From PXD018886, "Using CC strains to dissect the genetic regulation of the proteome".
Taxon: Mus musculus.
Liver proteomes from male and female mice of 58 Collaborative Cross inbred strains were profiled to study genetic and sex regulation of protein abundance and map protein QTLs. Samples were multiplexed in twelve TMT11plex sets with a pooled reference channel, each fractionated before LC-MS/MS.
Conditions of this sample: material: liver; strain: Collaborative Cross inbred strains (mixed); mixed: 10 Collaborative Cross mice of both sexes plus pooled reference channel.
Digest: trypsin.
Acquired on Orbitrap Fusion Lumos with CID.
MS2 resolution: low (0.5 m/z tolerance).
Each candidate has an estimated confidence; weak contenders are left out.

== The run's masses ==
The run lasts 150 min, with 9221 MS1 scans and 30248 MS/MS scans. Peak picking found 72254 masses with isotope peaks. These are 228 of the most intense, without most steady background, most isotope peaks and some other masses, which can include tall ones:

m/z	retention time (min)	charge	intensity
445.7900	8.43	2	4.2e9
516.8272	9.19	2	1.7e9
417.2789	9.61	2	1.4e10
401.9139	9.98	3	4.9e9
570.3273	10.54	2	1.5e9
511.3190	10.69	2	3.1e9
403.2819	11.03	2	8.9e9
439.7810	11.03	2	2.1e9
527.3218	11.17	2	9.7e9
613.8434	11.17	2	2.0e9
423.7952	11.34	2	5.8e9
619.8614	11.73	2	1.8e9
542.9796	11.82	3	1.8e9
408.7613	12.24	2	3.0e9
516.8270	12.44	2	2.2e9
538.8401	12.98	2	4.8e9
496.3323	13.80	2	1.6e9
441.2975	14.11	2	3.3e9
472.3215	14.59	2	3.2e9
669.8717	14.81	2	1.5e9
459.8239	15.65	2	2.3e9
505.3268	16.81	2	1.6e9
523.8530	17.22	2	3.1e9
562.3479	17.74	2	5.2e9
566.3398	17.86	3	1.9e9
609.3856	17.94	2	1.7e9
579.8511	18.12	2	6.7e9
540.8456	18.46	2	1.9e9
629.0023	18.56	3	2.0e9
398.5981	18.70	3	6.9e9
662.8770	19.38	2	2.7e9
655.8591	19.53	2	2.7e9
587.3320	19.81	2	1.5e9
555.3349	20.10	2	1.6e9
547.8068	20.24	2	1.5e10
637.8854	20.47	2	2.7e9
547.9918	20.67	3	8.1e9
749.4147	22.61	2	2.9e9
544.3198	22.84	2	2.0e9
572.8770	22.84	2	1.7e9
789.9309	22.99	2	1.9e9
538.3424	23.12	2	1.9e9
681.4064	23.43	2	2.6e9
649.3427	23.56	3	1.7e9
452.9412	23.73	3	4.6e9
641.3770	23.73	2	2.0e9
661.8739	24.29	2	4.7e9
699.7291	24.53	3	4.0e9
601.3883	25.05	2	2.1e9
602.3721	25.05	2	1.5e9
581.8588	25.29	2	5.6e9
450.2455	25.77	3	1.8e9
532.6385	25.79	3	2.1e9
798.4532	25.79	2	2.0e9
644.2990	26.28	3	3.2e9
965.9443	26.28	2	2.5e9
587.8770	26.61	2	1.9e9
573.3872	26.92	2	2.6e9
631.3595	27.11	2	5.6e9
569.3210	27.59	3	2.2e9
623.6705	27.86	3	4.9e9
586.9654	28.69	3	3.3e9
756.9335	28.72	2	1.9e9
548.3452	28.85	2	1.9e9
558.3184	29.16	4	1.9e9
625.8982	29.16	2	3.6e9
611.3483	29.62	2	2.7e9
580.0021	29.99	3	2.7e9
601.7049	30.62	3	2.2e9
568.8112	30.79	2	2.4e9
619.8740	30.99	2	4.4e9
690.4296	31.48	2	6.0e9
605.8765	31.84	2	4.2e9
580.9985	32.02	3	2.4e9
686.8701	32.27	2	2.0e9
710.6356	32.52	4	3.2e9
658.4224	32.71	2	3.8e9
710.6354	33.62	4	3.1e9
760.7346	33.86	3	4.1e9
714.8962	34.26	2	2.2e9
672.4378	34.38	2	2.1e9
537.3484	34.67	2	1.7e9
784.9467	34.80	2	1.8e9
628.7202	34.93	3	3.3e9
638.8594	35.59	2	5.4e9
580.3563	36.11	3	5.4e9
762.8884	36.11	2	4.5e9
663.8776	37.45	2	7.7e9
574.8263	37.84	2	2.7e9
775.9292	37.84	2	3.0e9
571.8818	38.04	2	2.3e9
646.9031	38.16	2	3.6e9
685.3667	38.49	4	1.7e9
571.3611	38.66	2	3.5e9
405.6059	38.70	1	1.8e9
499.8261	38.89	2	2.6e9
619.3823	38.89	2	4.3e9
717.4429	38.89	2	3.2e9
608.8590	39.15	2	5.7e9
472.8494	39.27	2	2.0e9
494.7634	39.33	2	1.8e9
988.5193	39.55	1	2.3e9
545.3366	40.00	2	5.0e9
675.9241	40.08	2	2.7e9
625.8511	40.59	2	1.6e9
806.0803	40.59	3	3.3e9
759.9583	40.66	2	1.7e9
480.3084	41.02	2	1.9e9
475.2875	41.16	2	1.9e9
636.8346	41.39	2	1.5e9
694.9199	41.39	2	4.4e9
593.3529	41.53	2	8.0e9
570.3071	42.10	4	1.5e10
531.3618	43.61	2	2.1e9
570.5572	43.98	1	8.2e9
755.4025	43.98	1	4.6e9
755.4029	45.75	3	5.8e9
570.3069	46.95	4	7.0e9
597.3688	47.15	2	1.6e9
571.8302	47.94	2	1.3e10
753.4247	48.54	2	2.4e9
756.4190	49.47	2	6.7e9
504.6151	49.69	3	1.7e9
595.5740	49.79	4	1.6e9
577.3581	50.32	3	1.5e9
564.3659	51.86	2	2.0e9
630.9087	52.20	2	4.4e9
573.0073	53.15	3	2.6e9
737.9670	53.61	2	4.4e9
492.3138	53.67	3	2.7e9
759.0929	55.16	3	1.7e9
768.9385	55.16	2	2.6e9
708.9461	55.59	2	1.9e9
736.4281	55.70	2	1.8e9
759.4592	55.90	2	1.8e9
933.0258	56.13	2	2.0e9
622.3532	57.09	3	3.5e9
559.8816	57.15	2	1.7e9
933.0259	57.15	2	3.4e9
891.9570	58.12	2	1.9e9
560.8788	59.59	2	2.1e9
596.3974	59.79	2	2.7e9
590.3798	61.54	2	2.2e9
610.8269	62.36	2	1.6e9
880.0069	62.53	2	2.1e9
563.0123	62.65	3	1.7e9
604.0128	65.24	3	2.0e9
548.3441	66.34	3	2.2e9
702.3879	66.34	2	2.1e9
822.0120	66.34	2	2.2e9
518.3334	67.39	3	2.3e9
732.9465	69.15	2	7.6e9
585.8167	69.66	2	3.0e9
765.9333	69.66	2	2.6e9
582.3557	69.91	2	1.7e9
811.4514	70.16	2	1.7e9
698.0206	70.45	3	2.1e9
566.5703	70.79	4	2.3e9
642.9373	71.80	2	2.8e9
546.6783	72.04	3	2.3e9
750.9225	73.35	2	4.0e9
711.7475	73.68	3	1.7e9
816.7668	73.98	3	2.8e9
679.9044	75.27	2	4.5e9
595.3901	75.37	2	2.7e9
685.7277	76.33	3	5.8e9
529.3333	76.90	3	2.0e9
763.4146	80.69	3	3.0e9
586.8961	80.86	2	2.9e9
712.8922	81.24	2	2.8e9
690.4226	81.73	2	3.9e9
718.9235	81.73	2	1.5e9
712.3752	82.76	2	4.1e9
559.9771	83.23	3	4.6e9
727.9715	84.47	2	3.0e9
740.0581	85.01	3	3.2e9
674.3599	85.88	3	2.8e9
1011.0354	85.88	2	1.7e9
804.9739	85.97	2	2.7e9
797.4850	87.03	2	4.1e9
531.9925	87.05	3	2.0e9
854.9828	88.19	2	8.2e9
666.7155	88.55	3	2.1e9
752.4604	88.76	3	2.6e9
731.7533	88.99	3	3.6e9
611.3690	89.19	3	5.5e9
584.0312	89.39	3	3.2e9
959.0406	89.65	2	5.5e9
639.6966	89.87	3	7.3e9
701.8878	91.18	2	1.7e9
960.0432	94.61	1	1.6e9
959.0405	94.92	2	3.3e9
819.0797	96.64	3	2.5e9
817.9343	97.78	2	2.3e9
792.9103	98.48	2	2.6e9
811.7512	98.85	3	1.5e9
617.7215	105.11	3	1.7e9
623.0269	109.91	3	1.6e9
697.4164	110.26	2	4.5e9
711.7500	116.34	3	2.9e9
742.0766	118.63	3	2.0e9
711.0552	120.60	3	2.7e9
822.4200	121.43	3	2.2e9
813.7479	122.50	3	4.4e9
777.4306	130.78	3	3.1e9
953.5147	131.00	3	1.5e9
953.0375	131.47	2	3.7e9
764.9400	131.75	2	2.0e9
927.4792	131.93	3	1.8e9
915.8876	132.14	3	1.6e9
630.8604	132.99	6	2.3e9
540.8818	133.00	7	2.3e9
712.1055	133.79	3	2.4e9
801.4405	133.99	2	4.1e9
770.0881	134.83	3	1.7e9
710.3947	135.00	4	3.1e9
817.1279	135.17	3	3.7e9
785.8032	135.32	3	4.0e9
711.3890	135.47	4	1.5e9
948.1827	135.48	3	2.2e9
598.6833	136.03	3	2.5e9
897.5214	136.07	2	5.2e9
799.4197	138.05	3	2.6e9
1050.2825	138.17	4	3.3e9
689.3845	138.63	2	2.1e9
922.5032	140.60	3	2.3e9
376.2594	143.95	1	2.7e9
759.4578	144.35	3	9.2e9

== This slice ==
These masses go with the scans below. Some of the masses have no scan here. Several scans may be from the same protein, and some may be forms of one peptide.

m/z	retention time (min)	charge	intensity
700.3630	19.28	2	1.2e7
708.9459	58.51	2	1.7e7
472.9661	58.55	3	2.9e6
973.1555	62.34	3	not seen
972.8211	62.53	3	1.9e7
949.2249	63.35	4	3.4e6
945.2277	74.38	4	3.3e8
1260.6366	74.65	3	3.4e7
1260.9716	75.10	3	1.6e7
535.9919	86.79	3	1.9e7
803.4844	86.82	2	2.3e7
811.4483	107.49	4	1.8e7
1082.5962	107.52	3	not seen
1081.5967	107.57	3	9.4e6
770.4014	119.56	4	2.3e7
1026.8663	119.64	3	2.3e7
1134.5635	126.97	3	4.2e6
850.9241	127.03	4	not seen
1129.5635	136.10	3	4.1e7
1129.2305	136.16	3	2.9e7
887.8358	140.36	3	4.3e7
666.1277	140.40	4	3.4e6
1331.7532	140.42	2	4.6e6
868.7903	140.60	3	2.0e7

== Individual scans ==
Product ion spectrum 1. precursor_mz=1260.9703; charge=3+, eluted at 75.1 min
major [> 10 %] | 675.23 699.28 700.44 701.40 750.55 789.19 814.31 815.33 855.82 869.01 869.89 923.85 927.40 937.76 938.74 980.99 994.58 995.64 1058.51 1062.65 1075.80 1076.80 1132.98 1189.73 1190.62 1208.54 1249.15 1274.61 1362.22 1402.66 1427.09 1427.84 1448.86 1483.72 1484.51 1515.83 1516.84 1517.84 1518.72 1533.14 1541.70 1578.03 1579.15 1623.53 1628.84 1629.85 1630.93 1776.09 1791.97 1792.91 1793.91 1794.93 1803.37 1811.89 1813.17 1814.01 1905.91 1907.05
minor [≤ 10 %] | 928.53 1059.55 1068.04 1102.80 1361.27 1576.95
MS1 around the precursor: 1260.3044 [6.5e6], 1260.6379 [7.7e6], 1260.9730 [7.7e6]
Interpretation: [+229.1629]-YK[+229.1629]PVC[+57.0215]N[+0.9840]QVEC[+57.0215]HLYLNQSQMLDYC[+57.0215]K[+229.1629] with an M+2 precursor
Probability: 45%
Also possible: [+229.1629]-YK[+229.1629]PVC[+57.0215]NQ[+0.9840]VEC[+57.0215]HLYLNQSQMLDYC[+57.0215]K[+229.1629] with an M+2 precursor 20%; [+229.1629]-YK[+229.1629]PVC[+57.0215]NQVEC[+57.0215]HLYLNQSQMLDYC[+57.0215]K[+229.1629] with an M+3 precursor 10%; [+229.1629]-YK[+229.1629]PVC[+57.0215]NQVEC[+57.0215]HLYLN[+0.9840]QSQMLDYC[+57.0215]K[+229.1629] with an M+2 precursor 5%
Protein: 3-alpha-hydroxysteroid dehydrogenase type 1 (Akr1c14, Q91WT7)
Explained peaks (best match): 699.28: y(3) | 814.31: y(4) | 927.40: y(5) | 1058.51: y(6) | 1515.83: y(10) | 1628.84: y(11) | 1791.97: y(12) | 750.55: b(2) | 1448.86: b(8) | 1578.03: b(9) | 994.58: b(12) 2+ | 1075.80: b(13) 2+ | 1132.98: b(14) 2+ | 1189.73: b(15) 2+ | 1361.27: b(18) 2+ | 1427.09: b(19) 2+ | 1483.72: b(20) 2+ | 700.44: y(3) isotope | 928.53: y(5) isotope | 1059.55: y(6) isotope

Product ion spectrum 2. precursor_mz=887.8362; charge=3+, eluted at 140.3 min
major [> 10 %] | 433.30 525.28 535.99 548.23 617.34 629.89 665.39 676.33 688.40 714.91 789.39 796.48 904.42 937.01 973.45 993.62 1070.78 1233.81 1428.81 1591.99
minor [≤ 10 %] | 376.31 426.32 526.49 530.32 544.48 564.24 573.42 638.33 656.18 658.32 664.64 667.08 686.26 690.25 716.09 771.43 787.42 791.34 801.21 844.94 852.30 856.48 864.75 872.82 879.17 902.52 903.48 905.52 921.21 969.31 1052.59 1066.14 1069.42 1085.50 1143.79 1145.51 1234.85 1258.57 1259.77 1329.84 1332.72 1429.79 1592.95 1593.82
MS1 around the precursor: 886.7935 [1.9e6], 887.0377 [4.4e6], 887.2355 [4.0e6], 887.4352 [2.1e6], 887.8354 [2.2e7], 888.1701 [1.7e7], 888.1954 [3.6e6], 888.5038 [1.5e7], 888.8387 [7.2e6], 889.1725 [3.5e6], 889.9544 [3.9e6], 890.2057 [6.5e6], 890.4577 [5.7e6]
Interpretation: [+229.1629]-ESPFTLPSGLAVYPAILQDGK[+229.1629]
Probability: 99%
Protein: Protein-associating with the carboxyl-terminal domain of ezrin (Scyl3, Q9DBQ7)
Explained peaks: 376.31: y(1) | 433.30: y(2) | 548.23: y(3) | 676.33: y(4) | 789.39: y(5) | 902.52: y(6) | 973.45: y(7) | 1070.78: y(8) | 535.99: y(8) 2+ | 1233.81: y(9) | 617.34: y(9) 2+ | 1332.72: y(10) | 667.08: y(10) 2+ | 690.25: b(4) | 791.34: b(5) | 904.42: b(6) | 1145.51: b(9) | 1258.57: b(10) | 629.89: b(10) 2+ | 665.39: b(11) 2+ | 1428.81: b(12) | 714.91: b(12) 2+ | 1591.99: b(13) | 796.48: b(13) 2+ | 844.94: b(14) 2+ | 937.01: b(16) 2+ | 993.62: b(17) 2+ | 530.32: y(3)-H2O | 771.43: y(5)-H2O | 1052.59: y(8)-H2O | 525.28: b(3)-H2O | 903.48: y(6) isotope | 905.52: b(6) isotope | 1234.85: y(9) isotope | 1259.77: b(10) isotope | 1429.79: b(12) isotope | 1592.95: b(13) isotope

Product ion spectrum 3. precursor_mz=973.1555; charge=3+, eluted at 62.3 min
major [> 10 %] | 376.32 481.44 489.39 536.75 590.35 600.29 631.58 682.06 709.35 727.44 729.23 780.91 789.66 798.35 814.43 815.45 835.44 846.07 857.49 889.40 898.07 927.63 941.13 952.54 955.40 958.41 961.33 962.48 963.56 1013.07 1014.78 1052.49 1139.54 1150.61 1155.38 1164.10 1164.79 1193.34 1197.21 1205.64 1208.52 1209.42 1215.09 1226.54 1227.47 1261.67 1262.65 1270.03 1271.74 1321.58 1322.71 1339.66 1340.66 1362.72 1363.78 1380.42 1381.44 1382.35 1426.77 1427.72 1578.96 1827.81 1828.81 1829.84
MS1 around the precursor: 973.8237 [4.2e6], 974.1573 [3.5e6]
Interpretation: [+229.1629]-IQEEC[+57.0215]YSSLSQTGDQFSHTIK[+229.1629] with an M+1 precursor
Probability: 90%
Also possible: [+229.1629]-IQEEC[+57.0215]YSSLSQTGDQ[+0.9840]FSHTIK[+229.1629] 5%
Protein: Protein-associating with the carboxyl-terminal domain of ezrin (Scyl3, Q9DBQ7)
Explained peaks (best match): 376.32: y(1) | 489.39: y(2) | 590.35: y(3) | 727.44: y(4) | 814.43: y(5) | 481.44: y(6) 2+ | 1261.67: y(9) | 631.58: y(9) 2+ | 1362.72: y(10) | 682.06: y(10) 2+ | 789.66: y(12) 2+ | 846.07: y(13) 2+ | 1014.78: y(16) 2+ | 600.29: b(3) | 729.23: b(4) | 1052.49: b(6) | 1139.54: b(7) | 1226.54: b(8) | 1339.66: b(9) | 1426.77: b(10) | 1827.81: b(14) | 1164.10: b(18) 2+ | 709.35: y(4)-H2O | 1208.52: b(8)-H2O | 1321.58: b(9)-H2O | 1205.64: b(19)-H2O 2+ | 889.40: b(5) or y(14) 2+ | 815.45: y(5) isotope | 1209.42: b(8)-H2O isotope | 1322.71: b(9)-H2O isotope | 1340.66: b(9) isotope | 1427.72: b(10) isotope

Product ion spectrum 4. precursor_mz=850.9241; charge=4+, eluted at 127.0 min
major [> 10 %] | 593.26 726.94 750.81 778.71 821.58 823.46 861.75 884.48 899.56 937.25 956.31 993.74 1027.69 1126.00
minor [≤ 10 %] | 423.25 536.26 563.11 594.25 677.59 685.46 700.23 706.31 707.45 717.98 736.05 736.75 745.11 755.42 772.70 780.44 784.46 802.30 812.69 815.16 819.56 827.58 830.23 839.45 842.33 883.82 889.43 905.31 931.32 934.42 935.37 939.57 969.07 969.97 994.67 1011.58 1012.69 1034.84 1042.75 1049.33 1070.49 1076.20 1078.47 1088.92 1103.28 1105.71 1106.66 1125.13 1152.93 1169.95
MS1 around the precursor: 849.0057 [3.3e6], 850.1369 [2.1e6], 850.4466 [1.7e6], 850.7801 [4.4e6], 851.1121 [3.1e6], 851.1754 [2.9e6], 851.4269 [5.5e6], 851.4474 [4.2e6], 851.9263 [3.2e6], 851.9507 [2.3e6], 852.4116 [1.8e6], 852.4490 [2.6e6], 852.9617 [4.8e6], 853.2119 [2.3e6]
Interpretation: [+229.1629]-TPSQEGLPLEHM[+15.9949]AGDQC[+57.0215]IQEDLLGLTFR
Probability: 98%
Protein: tRNA (uracil-5-)-methyltransferase homolog A (Trmt2a, Q8BNV1)
Explained peaks: 423.25: y(3) | 536.26: y(4) | 593.26: y(5) | 706.31: y(6) | 819.56: y(7) | 934.42: y(8) | 1125.13: y(19) 2+ | 969.07: b(16) 2+ | 755.42: b(5)-NH3 | 594.25: y(5) isotope

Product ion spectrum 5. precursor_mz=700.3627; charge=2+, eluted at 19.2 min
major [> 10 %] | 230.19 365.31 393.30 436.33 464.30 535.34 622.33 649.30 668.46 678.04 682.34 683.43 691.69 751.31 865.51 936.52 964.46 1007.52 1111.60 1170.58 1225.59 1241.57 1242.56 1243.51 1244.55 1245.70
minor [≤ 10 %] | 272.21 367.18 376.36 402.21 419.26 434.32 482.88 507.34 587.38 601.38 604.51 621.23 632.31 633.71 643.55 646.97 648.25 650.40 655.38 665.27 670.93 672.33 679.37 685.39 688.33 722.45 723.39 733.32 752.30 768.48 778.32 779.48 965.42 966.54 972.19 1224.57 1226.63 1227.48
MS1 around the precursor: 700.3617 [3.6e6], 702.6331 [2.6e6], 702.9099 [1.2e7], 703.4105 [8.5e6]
Interpretation: [+229.1629]-YAASENVFNR
Probability: 99%
Protein: Serine/threonine-protein phosphatase 4 regulatory subunit 1 (Ppp4r1, Q8K2V1)
Explained peaks: 649.30: y(5) | 778.32: y(6) | 936.52: y(8) | 1007.52: y(9) | 393.30: b(1) | 464.30: b(2) | 622.33: b(4) | 751.31: b(5) | 964.46: b(7) | 1111.60: b(8) | 1225.59: b(9) | 272.21: y(2)-NH3 | 419.26: y(3)-NH3 | 632.31: y(5)-NH3 | 604.51: b(4)-H2O | 733.32: b(5)-H2O | 365.31: a(1) | 507.34: a(3) | 723.39: a(5) | 436.33: a(2) or y(3) | 535.34: y(4) or b(3) | 865.51: y(7) or b(6) | 691.69: parent-H2O 2+ | 650.40: y(5) isotope | 752.30: b(5) isotope | 779.48: y(6) isotope | 965.42: b(7) isotope | 1226.63: b(9) isotope

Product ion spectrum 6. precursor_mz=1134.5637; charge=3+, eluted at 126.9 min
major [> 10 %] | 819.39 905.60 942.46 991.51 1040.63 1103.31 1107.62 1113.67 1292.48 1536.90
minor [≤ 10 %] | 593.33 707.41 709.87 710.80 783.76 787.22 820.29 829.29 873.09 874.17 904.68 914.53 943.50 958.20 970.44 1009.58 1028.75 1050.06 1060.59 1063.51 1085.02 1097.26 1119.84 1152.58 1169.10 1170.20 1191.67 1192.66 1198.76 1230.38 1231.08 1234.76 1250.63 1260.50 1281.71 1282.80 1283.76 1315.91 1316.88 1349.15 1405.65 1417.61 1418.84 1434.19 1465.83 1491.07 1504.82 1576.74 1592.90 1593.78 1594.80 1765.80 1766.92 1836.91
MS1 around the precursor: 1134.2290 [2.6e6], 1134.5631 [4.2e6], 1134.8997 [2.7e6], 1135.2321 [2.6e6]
Interpretation: [+229.1629]-TPSQEGLPLEHM[+15.9949]AGDQC[+57.0215]IQ[+0.9840]EDLLGLTFR
Probability: 60%
Also possible: [+229.1629]-TPSQEGLPLEHM[+15.9949]AGDQC[+57.0215]IQEDLLGLTFR with an M+1 precursor 20%; [+229.1629]-TPSQEGLPLEHM[+15.9949]AGDQ[+0.9840]C[+57.0215]IQEDLLGLTFR 10%
Protein: tRNA (uracil-5-)-methyltransferase homolog A (Trmt2a, Q8BNV1)
Explained peaks (best match): 593.33: y(5) | 1063.51: y(9) | 1465.83: y(12) | 1593.78: y(13) | 1765.80: y(15) | 1836.91: y(16) | 1231.08: y(21) 2+ | 829.29: b(6) | 942.46: b(7) | 1152.58: b(9) | 1281.71: b(10) | 1418.84: b(11) | 709.87: b(11) 2+ | 1234.76: b(20) 2+ | 1292.48: b(21) 2+ | 1405.65: b(23) 2+ | 1576.74: y(13)-NH3 | 819.39: y(7) or b(13) 2+ | 943.50: b(7) isotope | 1282.80: b(10) isotope | 1594.80: y(13) isotope | 1766.92: y(15) isotope

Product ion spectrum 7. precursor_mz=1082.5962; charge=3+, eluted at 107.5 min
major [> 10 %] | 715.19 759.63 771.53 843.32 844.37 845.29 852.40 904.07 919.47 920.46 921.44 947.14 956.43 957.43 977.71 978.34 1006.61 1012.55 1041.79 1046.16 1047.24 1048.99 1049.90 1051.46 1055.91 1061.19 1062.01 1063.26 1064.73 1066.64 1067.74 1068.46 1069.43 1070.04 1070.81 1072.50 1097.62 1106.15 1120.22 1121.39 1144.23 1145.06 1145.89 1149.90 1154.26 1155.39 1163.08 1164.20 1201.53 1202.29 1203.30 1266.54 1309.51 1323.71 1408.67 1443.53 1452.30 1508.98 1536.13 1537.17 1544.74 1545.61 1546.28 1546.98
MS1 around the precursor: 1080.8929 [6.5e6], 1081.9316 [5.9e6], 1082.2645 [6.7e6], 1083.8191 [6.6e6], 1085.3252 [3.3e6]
Interpretation: [+229.1629]-LSGIN[+0.9840]EIPRPFSPPVTSNTSPPPTAPLAR with an M+2 precursor
Probability: 25%
Protein: F-BAR domain only protein 2 (Fcho2, Q3UQN2), if the peptide is right
Explained peaks: 919.47: y(9) | 1006.61: y(10) | 1508.98: y(15) | 852.40: y(17) 2+ | 1144.23: y(22) 2+ | 844.37: b(6) | 957.43: b(7) | 771.53: b(12) 2+ | 1012.55: b(17) 2+ | 1069.43: b(18) 2+ | 1163.08: b(20) 2+ | 1443.53: b(26) 2+ | 1154.26: b(20)-H2O 2+ | 845.29: b(6) isotope

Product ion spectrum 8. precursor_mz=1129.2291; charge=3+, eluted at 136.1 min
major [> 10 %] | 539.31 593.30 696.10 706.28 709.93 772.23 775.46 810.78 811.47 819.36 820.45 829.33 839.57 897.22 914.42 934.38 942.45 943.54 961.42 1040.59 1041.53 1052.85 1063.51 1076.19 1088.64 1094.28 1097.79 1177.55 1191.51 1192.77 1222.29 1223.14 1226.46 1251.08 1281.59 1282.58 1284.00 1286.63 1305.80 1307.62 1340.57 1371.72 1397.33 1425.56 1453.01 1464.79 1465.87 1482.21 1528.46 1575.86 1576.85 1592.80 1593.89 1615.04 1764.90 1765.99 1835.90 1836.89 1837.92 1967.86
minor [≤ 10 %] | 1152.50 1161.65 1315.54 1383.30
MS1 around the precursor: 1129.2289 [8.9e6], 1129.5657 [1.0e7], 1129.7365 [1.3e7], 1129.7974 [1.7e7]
Against scan 4, this peptide measures about 15.00 Da lighter. Recurring here: scan 4's y(5), y(6), y(7) and y(8). Shifted by that mass, divided by the ion's charge: that scan's b(16) 2+ to 961.42.
Interpretation: [+229.1629]-TPSQEGLPLEHMAGDQ[+0.9840]C[+57.0215]IQEDLLGLTFR
Probability: 75%
Also possible: [+229.1629]-TPSQEGLPLEHMAGDQC[+57.0215]IQ[+0.9840]EDLLGLTFR 15%
Protein: tRNA (uracil-5-)-methyltransferase homolog A (Trmt2a, Q8BNV1)
Explained peaks (best match): 593.30: y(5) | 706.28: y(6) | 819.36: y(7) | 934.38: y(8) | 1063.51: y(9) | 1191.51: y(10) | 1464.79: y(12) | 1593.89: y(13) | 1765.99: y(15) | 1836.89: y(16) | 1967.86: y(17) | 1052.85: y(18) 2+ | 1307.62: y(23) 2+ | 1528.46: y(27) 2+ | 772.23: b(5) | 829.33: b(6) | 942.45: b(7) | 1152.50: b(9) | 1281.59: b(10) | 709.93: b(11) 2+ | 775.46: b(12) 2+ | 810.78: b(13) 2+ | 839.57: b(14) 2+ | 897.22: b(15) 2+ | 961.42: b(16) 2+ | 1041.53: b(17) 2+ | 1226.46: b(20) 2+ | 1284.00: b(21) 2+ | 1340.57: b(22) 2+ | 1397.33: b(23) 2+ | 1425.56: b(24) 2+ | 1482.21: b(25) 2+ | 1592.80: a(13) | 820.45: y(7) isotope | 943.54: b(7) isotope | 1282.58: b(10) isotope | 1465.87: y(12) isotope | 1837.92: y(16) isotope

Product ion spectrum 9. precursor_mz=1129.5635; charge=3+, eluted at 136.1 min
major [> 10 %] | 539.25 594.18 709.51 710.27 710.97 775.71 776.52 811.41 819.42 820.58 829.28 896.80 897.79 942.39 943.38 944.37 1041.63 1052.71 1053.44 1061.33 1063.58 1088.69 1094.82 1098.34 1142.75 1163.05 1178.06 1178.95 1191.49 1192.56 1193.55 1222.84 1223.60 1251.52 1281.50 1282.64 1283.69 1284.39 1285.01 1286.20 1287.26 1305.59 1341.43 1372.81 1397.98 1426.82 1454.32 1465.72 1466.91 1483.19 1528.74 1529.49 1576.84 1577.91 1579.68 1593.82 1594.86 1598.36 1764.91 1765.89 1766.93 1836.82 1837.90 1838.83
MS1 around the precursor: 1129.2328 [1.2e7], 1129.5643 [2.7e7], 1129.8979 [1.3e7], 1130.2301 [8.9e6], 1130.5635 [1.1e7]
Interpretation: [+229.1629]-TPSQEGLPLEHMAGDQC[+57.0215]IQ[+0.9840]EDLLGLTFR with an M+1 precursor
Probability: 65%
Also possible: [+229.1629]-TPSQEGLPLEHMAGDQ[+0.9840]C[+57.0215]IQEDLLGLTFR with an M+1 precursor 10%
Protein: tRNA (uracil-5-)-methyltransferase homolog A (Trmt2a, Q8BNV1), if the peptide is right
Explained peaks (best match): 819.42: y(7) | 1063.58: y(9) | 1192.56: y(10) | 1305.59: y(11) | 1465.72: y(12) | 1593.82: y(13) | 1765.89: y(15) | 1836.82: y(16) | 1053.44: y(18) 2+ | 1222.84: y(21) 2+ | 829.28: b(6) | 942.39: b(7) | 1281.50: b(10) | 710.27: b(11) 2+ | 896.80: b(15) 2+ | 1284.39: b(21) 2+ | 1088.69: b(18)-H2O 2+ | 811.41: b(13) 2+ or b(6)-H2O | 1193.55: y(10) isotope | 1466.91: y(12) isotope | 1594.86: y(13) isotope | 1766.93: y(15) isotope | 1837.90: y(16) isotope

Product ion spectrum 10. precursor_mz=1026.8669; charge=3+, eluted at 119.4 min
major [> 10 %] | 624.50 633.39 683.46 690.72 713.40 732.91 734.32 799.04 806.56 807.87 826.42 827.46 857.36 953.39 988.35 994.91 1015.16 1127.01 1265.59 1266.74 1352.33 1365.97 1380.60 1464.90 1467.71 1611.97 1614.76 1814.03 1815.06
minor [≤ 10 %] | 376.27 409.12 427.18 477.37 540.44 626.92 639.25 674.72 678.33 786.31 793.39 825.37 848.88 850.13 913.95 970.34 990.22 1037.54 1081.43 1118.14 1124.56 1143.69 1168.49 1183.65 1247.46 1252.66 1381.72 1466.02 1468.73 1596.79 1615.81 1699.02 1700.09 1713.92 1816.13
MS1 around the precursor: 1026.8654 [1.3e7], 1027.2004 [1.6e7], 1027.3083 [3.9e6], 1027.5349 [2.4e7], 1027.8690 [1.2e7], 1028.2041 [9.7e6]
Interpretation: [+229.1629]-LEQILPNSQLVFSDPSQC[+57.0215]DSNTK[+229.1629]
Probability: 99%
Protein: F-BAR domain only protein 2 (Fcho2, Q3UQN2)
Explained peaks: 376.27: y(1) | 477.37: y(2) | 678.33: y(4) | 793.39: y(5) | 953.39: y(6) | 1081.43: y(7) | 1168.49: y(8) | 1265.59: y(9) | 633.39: y(9) 2+ | 1380.60: y(10) | 690.72: y(10) 2+ | 1467.71: y(11) | 734.32: y(11) 2+ | 1614.76: y(12) | 807.87: y(12) 2+ | 1713.92: y(13) | 857.36: y(13) 2+ | 913.95: y(14) 2+ | 1127.01: y(18) 2+ | 1183.65: y(19) 2+ | 713.40: b(4) | 826.42: b(5) | 1037.54: b(7) | 1124.56: b(8) | 1252.66: b(9) | 626.92: b(9) 2+ | 683.46: b(10) 2+ | 1464.90: b(11) | 732.91: b(11) 2+ | 1611.97: b(12) | 806.56: b(12) 2+ | 1699.02: b(13) | 850.13: b(13) 2+ | 1814.03: b(14) | 1143.69: b(18) 2+ | 1352.33: b(22) 2+ | 1596.79: y(12)-H2O | 799.04: y(12)-H2O 2+ | 1118.14: y(18)-H2O 2+ | 827.46: b(5) isotope | 1266.74: y(9) isotope | 1381.72: y(10) isotope | 1466.02: b(11) isotope | 1468.73: y(11) isotope | 1615.81: y(12) isotope | 1700.09: b(13) isotope | 1815.06: b(14) isotope

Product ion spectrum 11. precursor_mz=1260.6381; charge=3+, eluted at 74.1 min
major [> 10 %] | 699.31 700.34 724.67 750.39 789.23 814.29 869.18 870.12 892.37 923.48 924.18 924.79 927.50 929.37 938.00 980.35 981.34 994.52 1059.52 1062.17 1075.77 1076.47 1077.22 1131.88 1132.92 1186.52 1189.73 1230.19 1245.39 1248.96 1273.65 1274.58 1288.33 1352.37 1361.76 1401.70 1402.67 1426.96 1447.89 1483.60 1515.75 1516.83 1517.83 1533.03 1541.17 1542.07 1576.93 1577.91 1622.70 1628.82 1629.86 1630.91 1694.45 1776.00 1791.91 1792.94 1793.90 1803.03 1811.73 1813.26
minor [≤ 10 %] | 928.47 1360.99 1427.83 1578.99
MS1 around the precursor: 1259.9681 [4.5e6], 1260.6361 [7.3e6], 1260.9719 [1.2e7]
Interpretation: [+229.1629]-YK[+229.1629]PVC[+57.0215]N[+0.9840]QVEC[+57.0215]HLYLNQSQMLDYC[+57.0215]K[+229.1629] with an M+1 precursor
Probability: 70%
Also possible: [+229.1629]-YK[+229.1629]PVC[+57.0215]NQ[+0.9840]VEC[+57.0215]HLYLNQSQMLDYC[+57.0215]K[+229.1629] with an M+1 precursor 15%
Protein: 3-alpha-hydroxysteroid dehydrogenase type 1 (Akr1c14, Q91WT7)
Explained peaks (best match): 699.31: y(3) | 814.29: y(4) | 927.50: y(5) | 1186.52: y(7) | 1273.65: y(8) | 1401.70: y(9) | 1515.75: y(10) | 1628.82: y(11) | 1791.91: y(12) | 1577.91: b(9) | 938.00: b(11) 2+ | 994.52: b(12) 2+ | 1075.77: b(13) 2+ | 1132.92: b(14) 2+ | 1189.73: b(15) 2+ | 1426.96: b(19) 2+ | 1483.60: b(20) 2+ | 1541.17: b(21) 2+ | 1288.33: b(17)-H2O 2+ | 1352.37: b(18)-H2O 2+ | 700.34: y(3) isotope | 1402.67: y(9) isotope | 1516.83: y(10) isotope | 1578.99: b(9) isotope | 1629.86: y(11) isotope | 1792.94: y(12) isotope

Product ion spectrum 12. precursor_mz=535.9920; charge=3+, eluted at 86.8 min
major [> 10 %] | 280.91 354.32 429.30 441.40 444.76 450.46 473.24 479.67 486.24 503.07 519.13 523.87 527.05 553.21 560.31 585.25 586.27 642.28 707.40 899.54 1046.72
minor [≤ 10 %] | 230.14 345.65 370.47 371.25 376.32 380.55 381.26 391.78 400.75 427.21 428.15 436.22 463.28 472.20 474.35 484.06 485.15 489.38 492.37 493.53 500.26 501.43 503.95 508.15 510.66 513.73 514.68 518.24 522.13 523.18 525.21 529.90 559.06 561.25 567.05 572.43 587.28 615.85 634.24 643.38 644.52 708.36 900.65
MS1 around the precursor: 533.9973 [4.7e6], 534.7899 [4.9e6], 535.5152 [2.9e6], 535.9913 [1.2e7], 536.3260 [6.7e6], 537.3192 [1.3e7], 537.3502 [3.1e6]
Interpretation: [+229.1629]-DIQLTVFPSK[+229.1629]
Probability: 99%
Protein: Vascular cell adhesion protein 1 (Vcam1, P29533)
Explained peaks: 376.32: y(1) | 463.28: y(2) | 560.31: y(3) | 280.91: y(3) 2+ | 707.40: y(4) | 354.32: y(4) 2+ | 400.75: b(5) 2+ | 899.54: b(6) | 450.46: b(6) 2+ | 1046.72: b(7) | 523.87: b(7) 2+ | 572.43: b(8) 2+ | 615.85: b(9) 2+ | 391.78: b(5)-H2O 2+ | 441.40: b(6)-H2O 2+ | 561.25: y(3) isotope | 708.36: y(4) isotope | 900.65: b(6) isotope

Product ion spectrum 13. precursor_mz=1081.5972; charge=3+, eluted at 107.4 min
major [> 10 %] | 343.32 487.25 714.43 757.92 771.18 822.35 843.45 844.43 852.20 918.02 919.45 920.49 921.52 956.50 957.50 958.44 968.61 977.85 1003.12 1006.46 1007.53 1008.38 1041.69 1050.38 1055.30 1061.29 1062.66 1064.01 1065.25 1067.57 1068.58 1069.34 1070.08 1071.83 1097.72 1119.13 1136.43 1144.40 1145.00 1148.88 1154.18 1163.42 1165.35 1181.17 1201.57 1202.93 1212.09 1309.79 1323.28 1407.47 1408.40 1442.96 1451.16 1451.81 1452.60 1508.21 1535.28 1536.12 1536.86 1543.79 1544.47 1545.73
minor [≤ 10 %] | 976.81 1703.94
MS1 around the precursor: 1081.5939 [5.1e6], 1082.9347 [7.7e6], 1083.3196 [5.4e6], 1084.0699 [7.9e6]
Interpretation: [+229.1629]-LSGINEIPRPFSPPVTSNTSPPPTAPLAR
Probability: 99%
Protein: F-BAR domain only protein 2 (Fcho2, Q3UQN2)
Explained peaks: 822.35: y(8) | 919.45: y(9) | 1006.46: y(10) | 852.20: y(17) 2+ | 1144.40: y(22) 2+ | 1407.47: y(27) 2+ | 1451.16: y(28) 2+ | 343.32: b(1) | 487.25: b(3) | 714.43: b(5) | 843.45: b(6) | 956.50: b(7) | 771.18: b(12) 2+ | 918.02: b(15) 2+ | 1119.13: b(19) 2+ | 1442.96: b(26) 2+ | 1535.28: b(28) 2+ | 920.49: y(9) isotope

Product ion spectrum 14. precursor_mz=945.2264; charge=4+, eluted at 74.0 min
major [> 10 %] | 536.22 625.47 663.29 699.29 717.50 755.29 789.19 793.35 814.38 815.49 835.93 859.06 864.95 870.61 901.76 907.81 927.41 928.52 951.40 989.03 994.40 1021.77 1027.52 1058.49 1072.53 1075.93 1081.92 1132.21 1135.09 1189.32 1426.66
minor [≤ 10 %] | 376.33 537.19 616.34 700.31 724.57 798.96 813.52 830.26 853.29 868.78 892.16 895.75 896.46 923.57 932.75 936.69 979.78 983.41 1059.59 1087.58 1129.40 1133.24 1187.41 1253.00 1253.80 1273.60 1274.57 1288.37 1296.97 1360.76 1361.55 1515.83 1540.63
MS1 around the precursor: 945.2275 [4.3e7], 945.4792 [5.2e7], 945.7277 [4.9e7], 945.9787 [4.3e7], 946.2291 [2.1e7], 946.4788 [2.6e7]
Interpretation: [+229.1629]-YK[+229.1629]PVC[+57.0215]NQVEC[+57.0215]HLYLNQSQMLDYC[+57.0215]K[+229.1629]
Probability: 99%
Protein: 3-alpha-hydroxysteroid dehydrogenase type 1 (Akr1c14, Q91WT7)
Explained peaks: 376.33: y(1) | 536.22: y(2) | 699.29: y(3) | 814.38: y(4) | 927.41: y(5) | 1058.49: y(6) | 1273.60: y(8) | 896.46: y(12) 2+ | 724.57: b(8) 2+ | 789.19: b(9) 2+ | 994.40: b(12) 2+ | 663.29: b(12) 3+ | 717.50: b(13) 3+ | 1132.21: b(14) 2+ | 755.29: b(14) 3+ | 1189.32: b(15) 2+ | 793.35: b(15) 3+ | 1253.00: b(16) 2+ | 835.93: b(16) 3+ | 864.95: b(17) 3+ | 1360.76: b(18) 2+ | 907.81: b(18) 3+ | 1426.66: b(19) 2+ | 951.40: b(19) 3+ | 989.03: b(20) 3+ | 1027.52: b(21) 3+ | 1081.92: b(22) 3+ | 1135.09: b(23) 3+ | 537.19: y(2) isotope | 700.31: y(3) isotope | 815.49: y(4) isotope | 1059.59: y(6) isotope | 1274.57: y(8) isotope

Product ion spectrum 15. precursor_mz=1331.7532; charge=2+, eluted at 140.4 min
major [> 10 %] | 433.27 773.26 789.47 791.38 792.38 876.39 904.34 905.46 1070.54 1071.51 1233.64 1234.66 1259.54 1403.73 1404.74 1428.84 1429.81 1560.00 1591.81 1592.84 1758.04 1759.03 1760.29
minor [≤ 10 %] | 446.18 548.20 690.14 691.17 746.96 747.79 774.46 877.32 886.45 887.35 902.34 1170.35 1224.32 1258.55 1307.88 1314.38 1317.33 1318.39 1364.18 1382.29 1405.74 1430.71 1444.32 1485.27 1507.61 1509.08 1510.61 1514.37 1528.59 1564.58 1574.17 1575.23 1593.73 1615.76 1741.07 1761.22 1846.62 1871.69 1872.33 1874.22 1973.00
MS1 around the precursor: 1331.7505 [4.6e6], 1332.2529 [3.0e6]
Interpretation: [+229.1629]-ESPFTLPSGLAVYPAILQDGK[+229.1629] with an M+1 precursor
Probability: 99%
Protein: Protein-associating with the carboxyl-terminal domain of ezrin (Scyl3, Q9DBQ7)
Explained peaks: 433.27: y(2) | 548.20: y(3) | 789.47: y(5) | 902.34: y(6) | 1070.54: y(8) | 1233.64: y(9) | 1403.73: y(11) | 1758.04: y(15) | 446.18: b(2) | 791.38: b(5) | 904.34: b(6) | 1258.55: b(10) | 1428.84: b(12) | 1591.81: b(13) | 1741.07: y(15)-NH3 | 773.26: b(5)-H2O | 886.45: b(6)-H2O | 876.39: a(6) | 774.46: b(5)-H2O isotope | 792.38: b(5) isotope | 1404.74: y(11) isotope

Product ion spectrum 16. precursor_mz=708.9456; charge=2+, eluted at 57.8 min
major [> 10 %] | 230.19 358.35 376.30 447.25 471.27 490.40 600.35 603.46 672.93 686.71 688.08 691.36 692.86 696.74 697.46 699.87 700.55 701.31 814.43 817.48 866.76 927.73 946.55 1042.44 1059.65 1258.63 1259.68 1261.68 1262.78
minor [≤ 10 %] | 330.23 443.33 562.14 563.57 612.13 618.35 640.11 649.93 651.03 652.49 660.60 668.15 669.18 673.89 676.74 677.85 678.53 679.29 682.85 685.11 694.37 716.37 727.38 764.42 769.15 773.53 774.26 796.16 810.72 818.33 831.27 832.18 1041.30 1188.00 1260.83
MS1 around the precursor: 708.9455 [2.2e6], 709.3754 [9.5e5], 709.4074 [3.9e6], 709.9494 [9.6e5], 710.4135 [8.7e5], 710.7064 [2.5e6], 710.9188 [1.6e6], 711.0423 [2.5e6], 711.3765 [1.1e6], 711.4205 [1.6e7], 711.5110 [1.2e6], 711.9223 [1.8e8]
Interpretation: [+229.1629]-QLETILNK[+229.1629]
Probability: 99%
Protein: 3-alpha-hydroxysteroid dehydrogenase type 1 (Akr1c14, Q91WT7)
Explained peaks: 376.30: y(1) | 490.40: y(2) | 603.46: y(3) | 716.37: y(4) | 817.48: y(5) | 946.55: y(6) | 1059.65: y(7) | 471.27: b(2) | 600.35: b(3) | 814.43: b(5) | 927.73: b(6) | 330.23: a(1) | 443.33: a(2) | 358.35: b(1) or y(1)-H2O | 699.87: parent-H2O 2+ | 818.33: y(5) isotope

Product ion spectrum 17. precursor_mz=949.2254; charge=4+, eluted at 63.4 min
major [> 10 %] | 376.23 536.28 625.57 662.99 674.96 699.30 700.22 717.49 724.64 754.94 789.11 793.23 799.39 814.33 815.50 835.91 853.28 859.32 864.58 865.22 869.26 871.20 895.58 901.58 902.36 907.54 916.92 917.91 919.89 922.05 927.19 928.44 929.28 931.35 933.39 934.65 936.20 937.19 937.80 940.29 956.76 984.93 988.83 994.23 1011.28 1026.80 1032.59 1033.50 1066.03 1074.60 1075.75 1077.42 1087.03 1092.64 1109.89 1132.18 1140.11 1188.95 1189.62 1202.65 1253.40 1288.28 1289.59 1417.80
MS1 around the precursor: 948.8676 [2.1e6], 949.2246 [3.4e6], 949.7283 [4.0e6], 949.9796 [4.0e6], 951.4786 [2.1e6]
Compared with scan 14, the neutral mass is about 16.00 Da heavier. Recurring here: that scan's b(16) 2+, b(16) 3+, b(18) 3+, y(1), y(2), y(3), y(4) and y(5). Moved by the same mass, divided by the ion's charge: scan 14's b(19) 3+ to 956.76, b(21) 3+ to 1032.59, b(22) 3+ to 1087.03, y(6) to 1074.60, y(8) to 1289.59.
Interpretation: [+229.1629]-YK[+229.1629]PVC[+57.0215]NQVEC[+57.0215]HLYLNQSQM[+15.9949]LDYC[+57.0215]K[+229.1629]
Probability: 99%
Protein: 3-alpha-hydroxysteroid dehydrogenase type 1 (Akr1c14, Q91WT7)
Explained peaks: 376.23: y(1) | 536.28: y(2) | 699.30: y(3) | 814.33: y(4) | 927.19: y(5) | 1074.60: y(6) | 1289.59: y(8) | 1417.80: y(9) | 1109.89: y(15) 2+ | 674.96: b(7) 2+ | 724.64: b(8) 2+ | 789.11: b(9) 2+ | 1075.75: b(13) 2+ | 717.49: b(13) 3+ | 1132.18: b(14) 2+ | 1188.95: b(15) 2+ | 793.23: b(15) 3+ | 1253.40: b(16) 2+ | 835.91: b(16) 3+ | 907.54: b(18) 3+ | 956.76: b(19) 3+ | 1032.59: b(21) 3+ | 1087.03: b(22) 3+ | 895.58: y(12)-H2O 2+ | 984.93: b(12)-H2O 2+ | 928.44: b(4)-H2O or b(11)-H2O 2+ | 994.23: b(12) 2+ or b(20) 3+ | 1202.65: y(7) or b(6)-H2O | 700.22: y(3) isotope | 815.50: y(4) isotope

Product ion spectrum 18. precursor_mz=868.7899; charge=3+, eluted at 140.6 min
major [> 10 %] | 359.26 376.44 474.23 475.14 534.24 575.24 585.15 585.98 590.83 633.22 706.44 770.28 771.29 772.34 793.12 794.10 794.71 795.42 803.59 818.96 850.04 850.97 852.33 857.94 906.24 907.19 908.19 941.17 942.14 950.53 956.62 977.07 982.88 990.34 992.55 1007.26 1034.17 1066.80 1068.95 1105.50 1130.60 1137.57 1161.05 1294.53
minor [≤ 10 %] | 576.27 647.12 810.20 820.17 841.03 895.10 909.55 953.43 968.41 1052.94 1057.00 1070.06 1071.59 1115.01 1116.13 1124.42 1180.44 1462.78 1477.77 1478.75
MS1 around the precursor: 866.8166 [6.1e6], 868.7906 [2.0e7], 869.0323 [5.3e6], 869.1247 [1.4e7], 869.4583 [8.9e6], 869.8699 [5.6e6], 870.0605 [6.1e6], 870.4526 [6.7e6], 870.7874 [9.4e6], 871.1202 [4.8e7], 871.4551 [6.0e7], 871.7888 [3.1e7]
Interpretation: [+229.1629]-VQDVVPQALLDQYLSMTDPSR
Probability: 90%
Protein: Serine/threonine-protein phosphatase 4 regulatory subunit 1 (Ppp4r1, Q8K2V1)
Explained peaks: 359.26: y(3) | 474.23: y(4) | 575.24: y(5) | 706.44: y(6) | 793.12: y(7) | 647.12: b(10) 2+ | 850.04: b(13) 2+ | 841.03: b(13)-H2O 2+ | 941.17: b(15)-H2O 2+ | 1057.00: b(17)-H2O 2+ | 770.28: b(5) or y(13) 2+ | 906.24: y(8) or b(14) 2+ | 475.14: y(4) isotope

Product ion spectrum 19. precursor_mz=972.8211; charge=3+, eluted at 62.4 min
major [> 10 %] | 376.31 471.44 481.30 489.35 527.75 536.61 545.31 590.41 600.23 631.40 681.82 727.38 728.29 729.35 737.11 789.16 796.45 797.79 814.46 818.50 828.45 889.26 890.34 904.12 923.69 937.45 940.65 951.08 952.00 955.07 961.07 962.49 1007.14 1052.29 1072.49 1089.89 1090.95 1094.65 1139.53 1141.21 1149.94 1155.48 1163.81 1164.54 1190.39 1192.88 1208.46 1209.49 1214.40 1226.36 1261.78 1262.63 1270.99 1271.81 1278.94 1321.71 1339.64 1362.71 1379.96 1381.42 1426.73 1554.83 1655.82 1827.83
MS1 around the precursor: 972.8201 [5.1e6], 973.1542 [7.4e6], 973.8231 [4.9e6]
Interpretation: [+229.1629]-IQEEC[+57.0215]YSSLSQTGDQFSHTIK[+229.1629]
Probability: 99%
Protein: Protein-associating with the carboxyl-terminal domain of ezrin (Scyl3, Q9DBQ7)
Explained peaks: 376.31: y(1) | 489.35: y(2) | 590.41: y(3) | 727.38: y(4) | 814.46: y(5) | 481.30: y(6) 2+ | 545.31: y(7) 2+ | 1261.78: y(9) | 631.40: y(9) 2+ | 1362.71: y(10) | 681.82: y(10) 2+ | 1094.65: y(17) 2+ | 600.23: b(3) | 729.35: b(4) | 1139.53: b(7) | 1339.64: b(9) | 1426.73: b(10) | 1554.83: b(11) | 1655.82: b(12) | 828.45: b(12) 2+ | 1827.83: b(14) | 1270.99: b(20) 2+ | 796.45: y(5)-H2O | 1072.49: y(7)-NH3 | 737.11: y(11)-H2O 2+ | 1208.46: b(8)-H2O | 1321.71: b(9)-H2O | 471.44: b(2) or y(2)-H2O | 889.26: y(14) 2+ or b(5) | 1052.29: b(16) 2+ or b(6) | 1155.48: b(18)-NH3 2+ or b(18)-H2O 2+ | 728.29: y(4) isotope | 1262.63: y(9) isotope

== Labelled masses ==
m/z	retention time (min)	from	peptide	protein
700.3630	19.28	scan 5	[+229.1629]-YAASENVFNR	Ppp4r1
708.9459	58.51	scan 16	[+229.1629]-QLETILNK[+229.1629]	Akr1c14
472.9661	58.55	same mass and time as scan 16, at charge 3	[+229.1629]-QLETILNK[+229.1629]	Akr1c14
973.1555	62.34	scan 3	[+229.1629]-IQEEC[+57.0215]YSSLSQTGDQFSHTIK[+229.1629] with an M+1 precursor	Scyl3
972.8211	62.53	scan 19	[+229.1629]-IQEEC[+57.0215]YSSLSQTGDQFSHTIK[+229.1629]	Scyl3
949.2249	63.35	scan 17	[+229.1629]-YK[+229.1629]PVC[+57.0215]NQVEC[+57.0215]HLYLNQSQM[+15.9949]LDYC[+57.0215]K[+229.1629]	Akr1c14
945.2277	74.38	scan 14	[+229.1629]-YK[+229.1629]PVC[+57.0215]NQVEC[+57.0215]HLYLNQSQMLDYC[+57.0215]K[+229.1629]	Akr1c14
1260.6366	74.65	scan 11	[+229.1629]-YK[+229.1629]PVC[+57.0215]N[+0.9840]QVEC[+57.0215]HLYLNQSQMLDYC[+57.0215]K[+229.1629] with an M+1 precursor (uncertain)	Akr1c14
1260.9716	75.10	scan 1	[+229.1629]-YK[+229.1629]PVC[+57.0215]N[+0.9840]QVEC[+57.0215]HLYLNQSQMLDYC[+57.0215]K[+229.1629] with an M+2 precursor (uncertain)	Akr1c14
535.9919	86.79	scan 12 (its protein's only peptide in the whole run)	[+229.1629]-DIQLTVFPSK[+229.1629]	Vcam1 (rests on one peptide)
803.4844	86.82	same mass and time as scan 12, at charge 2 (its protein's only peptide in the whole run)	[+229.1629]-DIQLTVFPSK[+229.1629]	Vcam1 (rests on one peptide)
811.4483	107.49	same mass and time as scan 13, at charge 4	[+229.1629]-LSGINEIPRPFSPPVTSNTSPPPTAPLAR	Fcho2
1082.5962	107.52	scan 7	[+229.1629]-LSGIN[+0.9840]EIPRPFSPPVTSNTSPPPTAPLAR with an M+2 precursor (only a guess)	Fcho2, if the peptide is right
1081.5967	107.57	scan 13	[+229.1629]-LSGINEIPRPFSPPVTSNTSPPPTAPLAR	Fcho2
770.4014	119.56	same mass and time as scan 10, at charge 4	[+229.1629]-LEQILPNSQLVFSDPSQC[+57.0215]DSNTK[+229.1629]	Fcho2
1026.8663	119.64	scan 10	[+229.1629]-LEQILPNSQLVFSDPSQC[+57.0215]DSNTK[+229.1629]	Fcho2
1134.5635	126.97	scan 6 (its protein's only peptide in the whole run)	[+229.1629]-TPSQEGLPLEHM[+15.9949]AGDQC[+57.0215]IQ[+0.9840]EDLLGLTFR (uncertain)	Trmt2a (rests on one peptide)
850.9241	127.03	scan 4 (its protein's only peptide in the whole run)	[+229.1629]-TPSQEGLPLEHM[+15.9949]AGDQC[+57.0215]IQEDLLGLTFR	Trmt2a (rests on one peptide)
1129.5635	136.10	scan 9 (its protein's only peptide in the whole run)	[+229.1629]-TPSQEGLPLEHMAGDQC[+57.0215]IQ[+0.9840]EDLLGLTFR with an M+1 precursor (uncertain)	Trmt2a, if the peptide is right (rests on one peptide)
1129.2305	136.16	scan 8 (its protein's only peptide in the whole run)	[+229.1629]-TPSQEGLPLEHMAGDQ[+0.9840]C[+57.0215]IQEDLLGLTFR (site uncertain)	Trmt2a (rests on one peptide)
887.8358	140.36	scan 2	[+229.1629]-ESPFTLPSGLAVYPAILQDGK[+229.1629]	Scyl3
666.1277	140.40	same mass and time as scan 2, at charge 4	[+229.1629]-ESPFTLPSGLAVYPAILQDGK[+229.1629]	Scyl3
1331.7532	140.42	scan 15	[+229.1629]-ESPFTLPSGLAVYPAILQDGK[+229.1629] with an M+1 precursor	Scyl3
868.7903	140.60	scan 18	[+229.1629]-VQDVVPQALLDQYLSMTDPSR	Ppp4r1

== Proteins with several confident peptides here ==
- Scans 1, 11, 14, 16 and 17: 2 peptides of 3-alpha-hydroxysteroid dehydrogenase type 1 (Akr1c14, Q91WT7). These scans cover residues 172-179 and 184-207 of its 323 residues.
- Scans 2, 3, 15 and 19: 2 peptides of Protein-associating with the carboxyl-terminal domain of ezrin (Scyl3, Q9DBQ7). These scans cover residues 15-35 and 479-499 of its 735 residues.
- Scans 5 and 18: 2 peptides of Serine/threonine-protein phosphatase 4 regulatory subunit 1 (Ppp4r1, Q8K2V1). These scans cover residues 54-63 and 614-634 of its 951 residues.
- Scans 10 and 13: 2 peptides of F-BAR domain only protein 2 (Fcho2, Q3UQN2). These scans cover residues 476-504 and 603-625 of its 809 residues. Scan 7 may belong here too.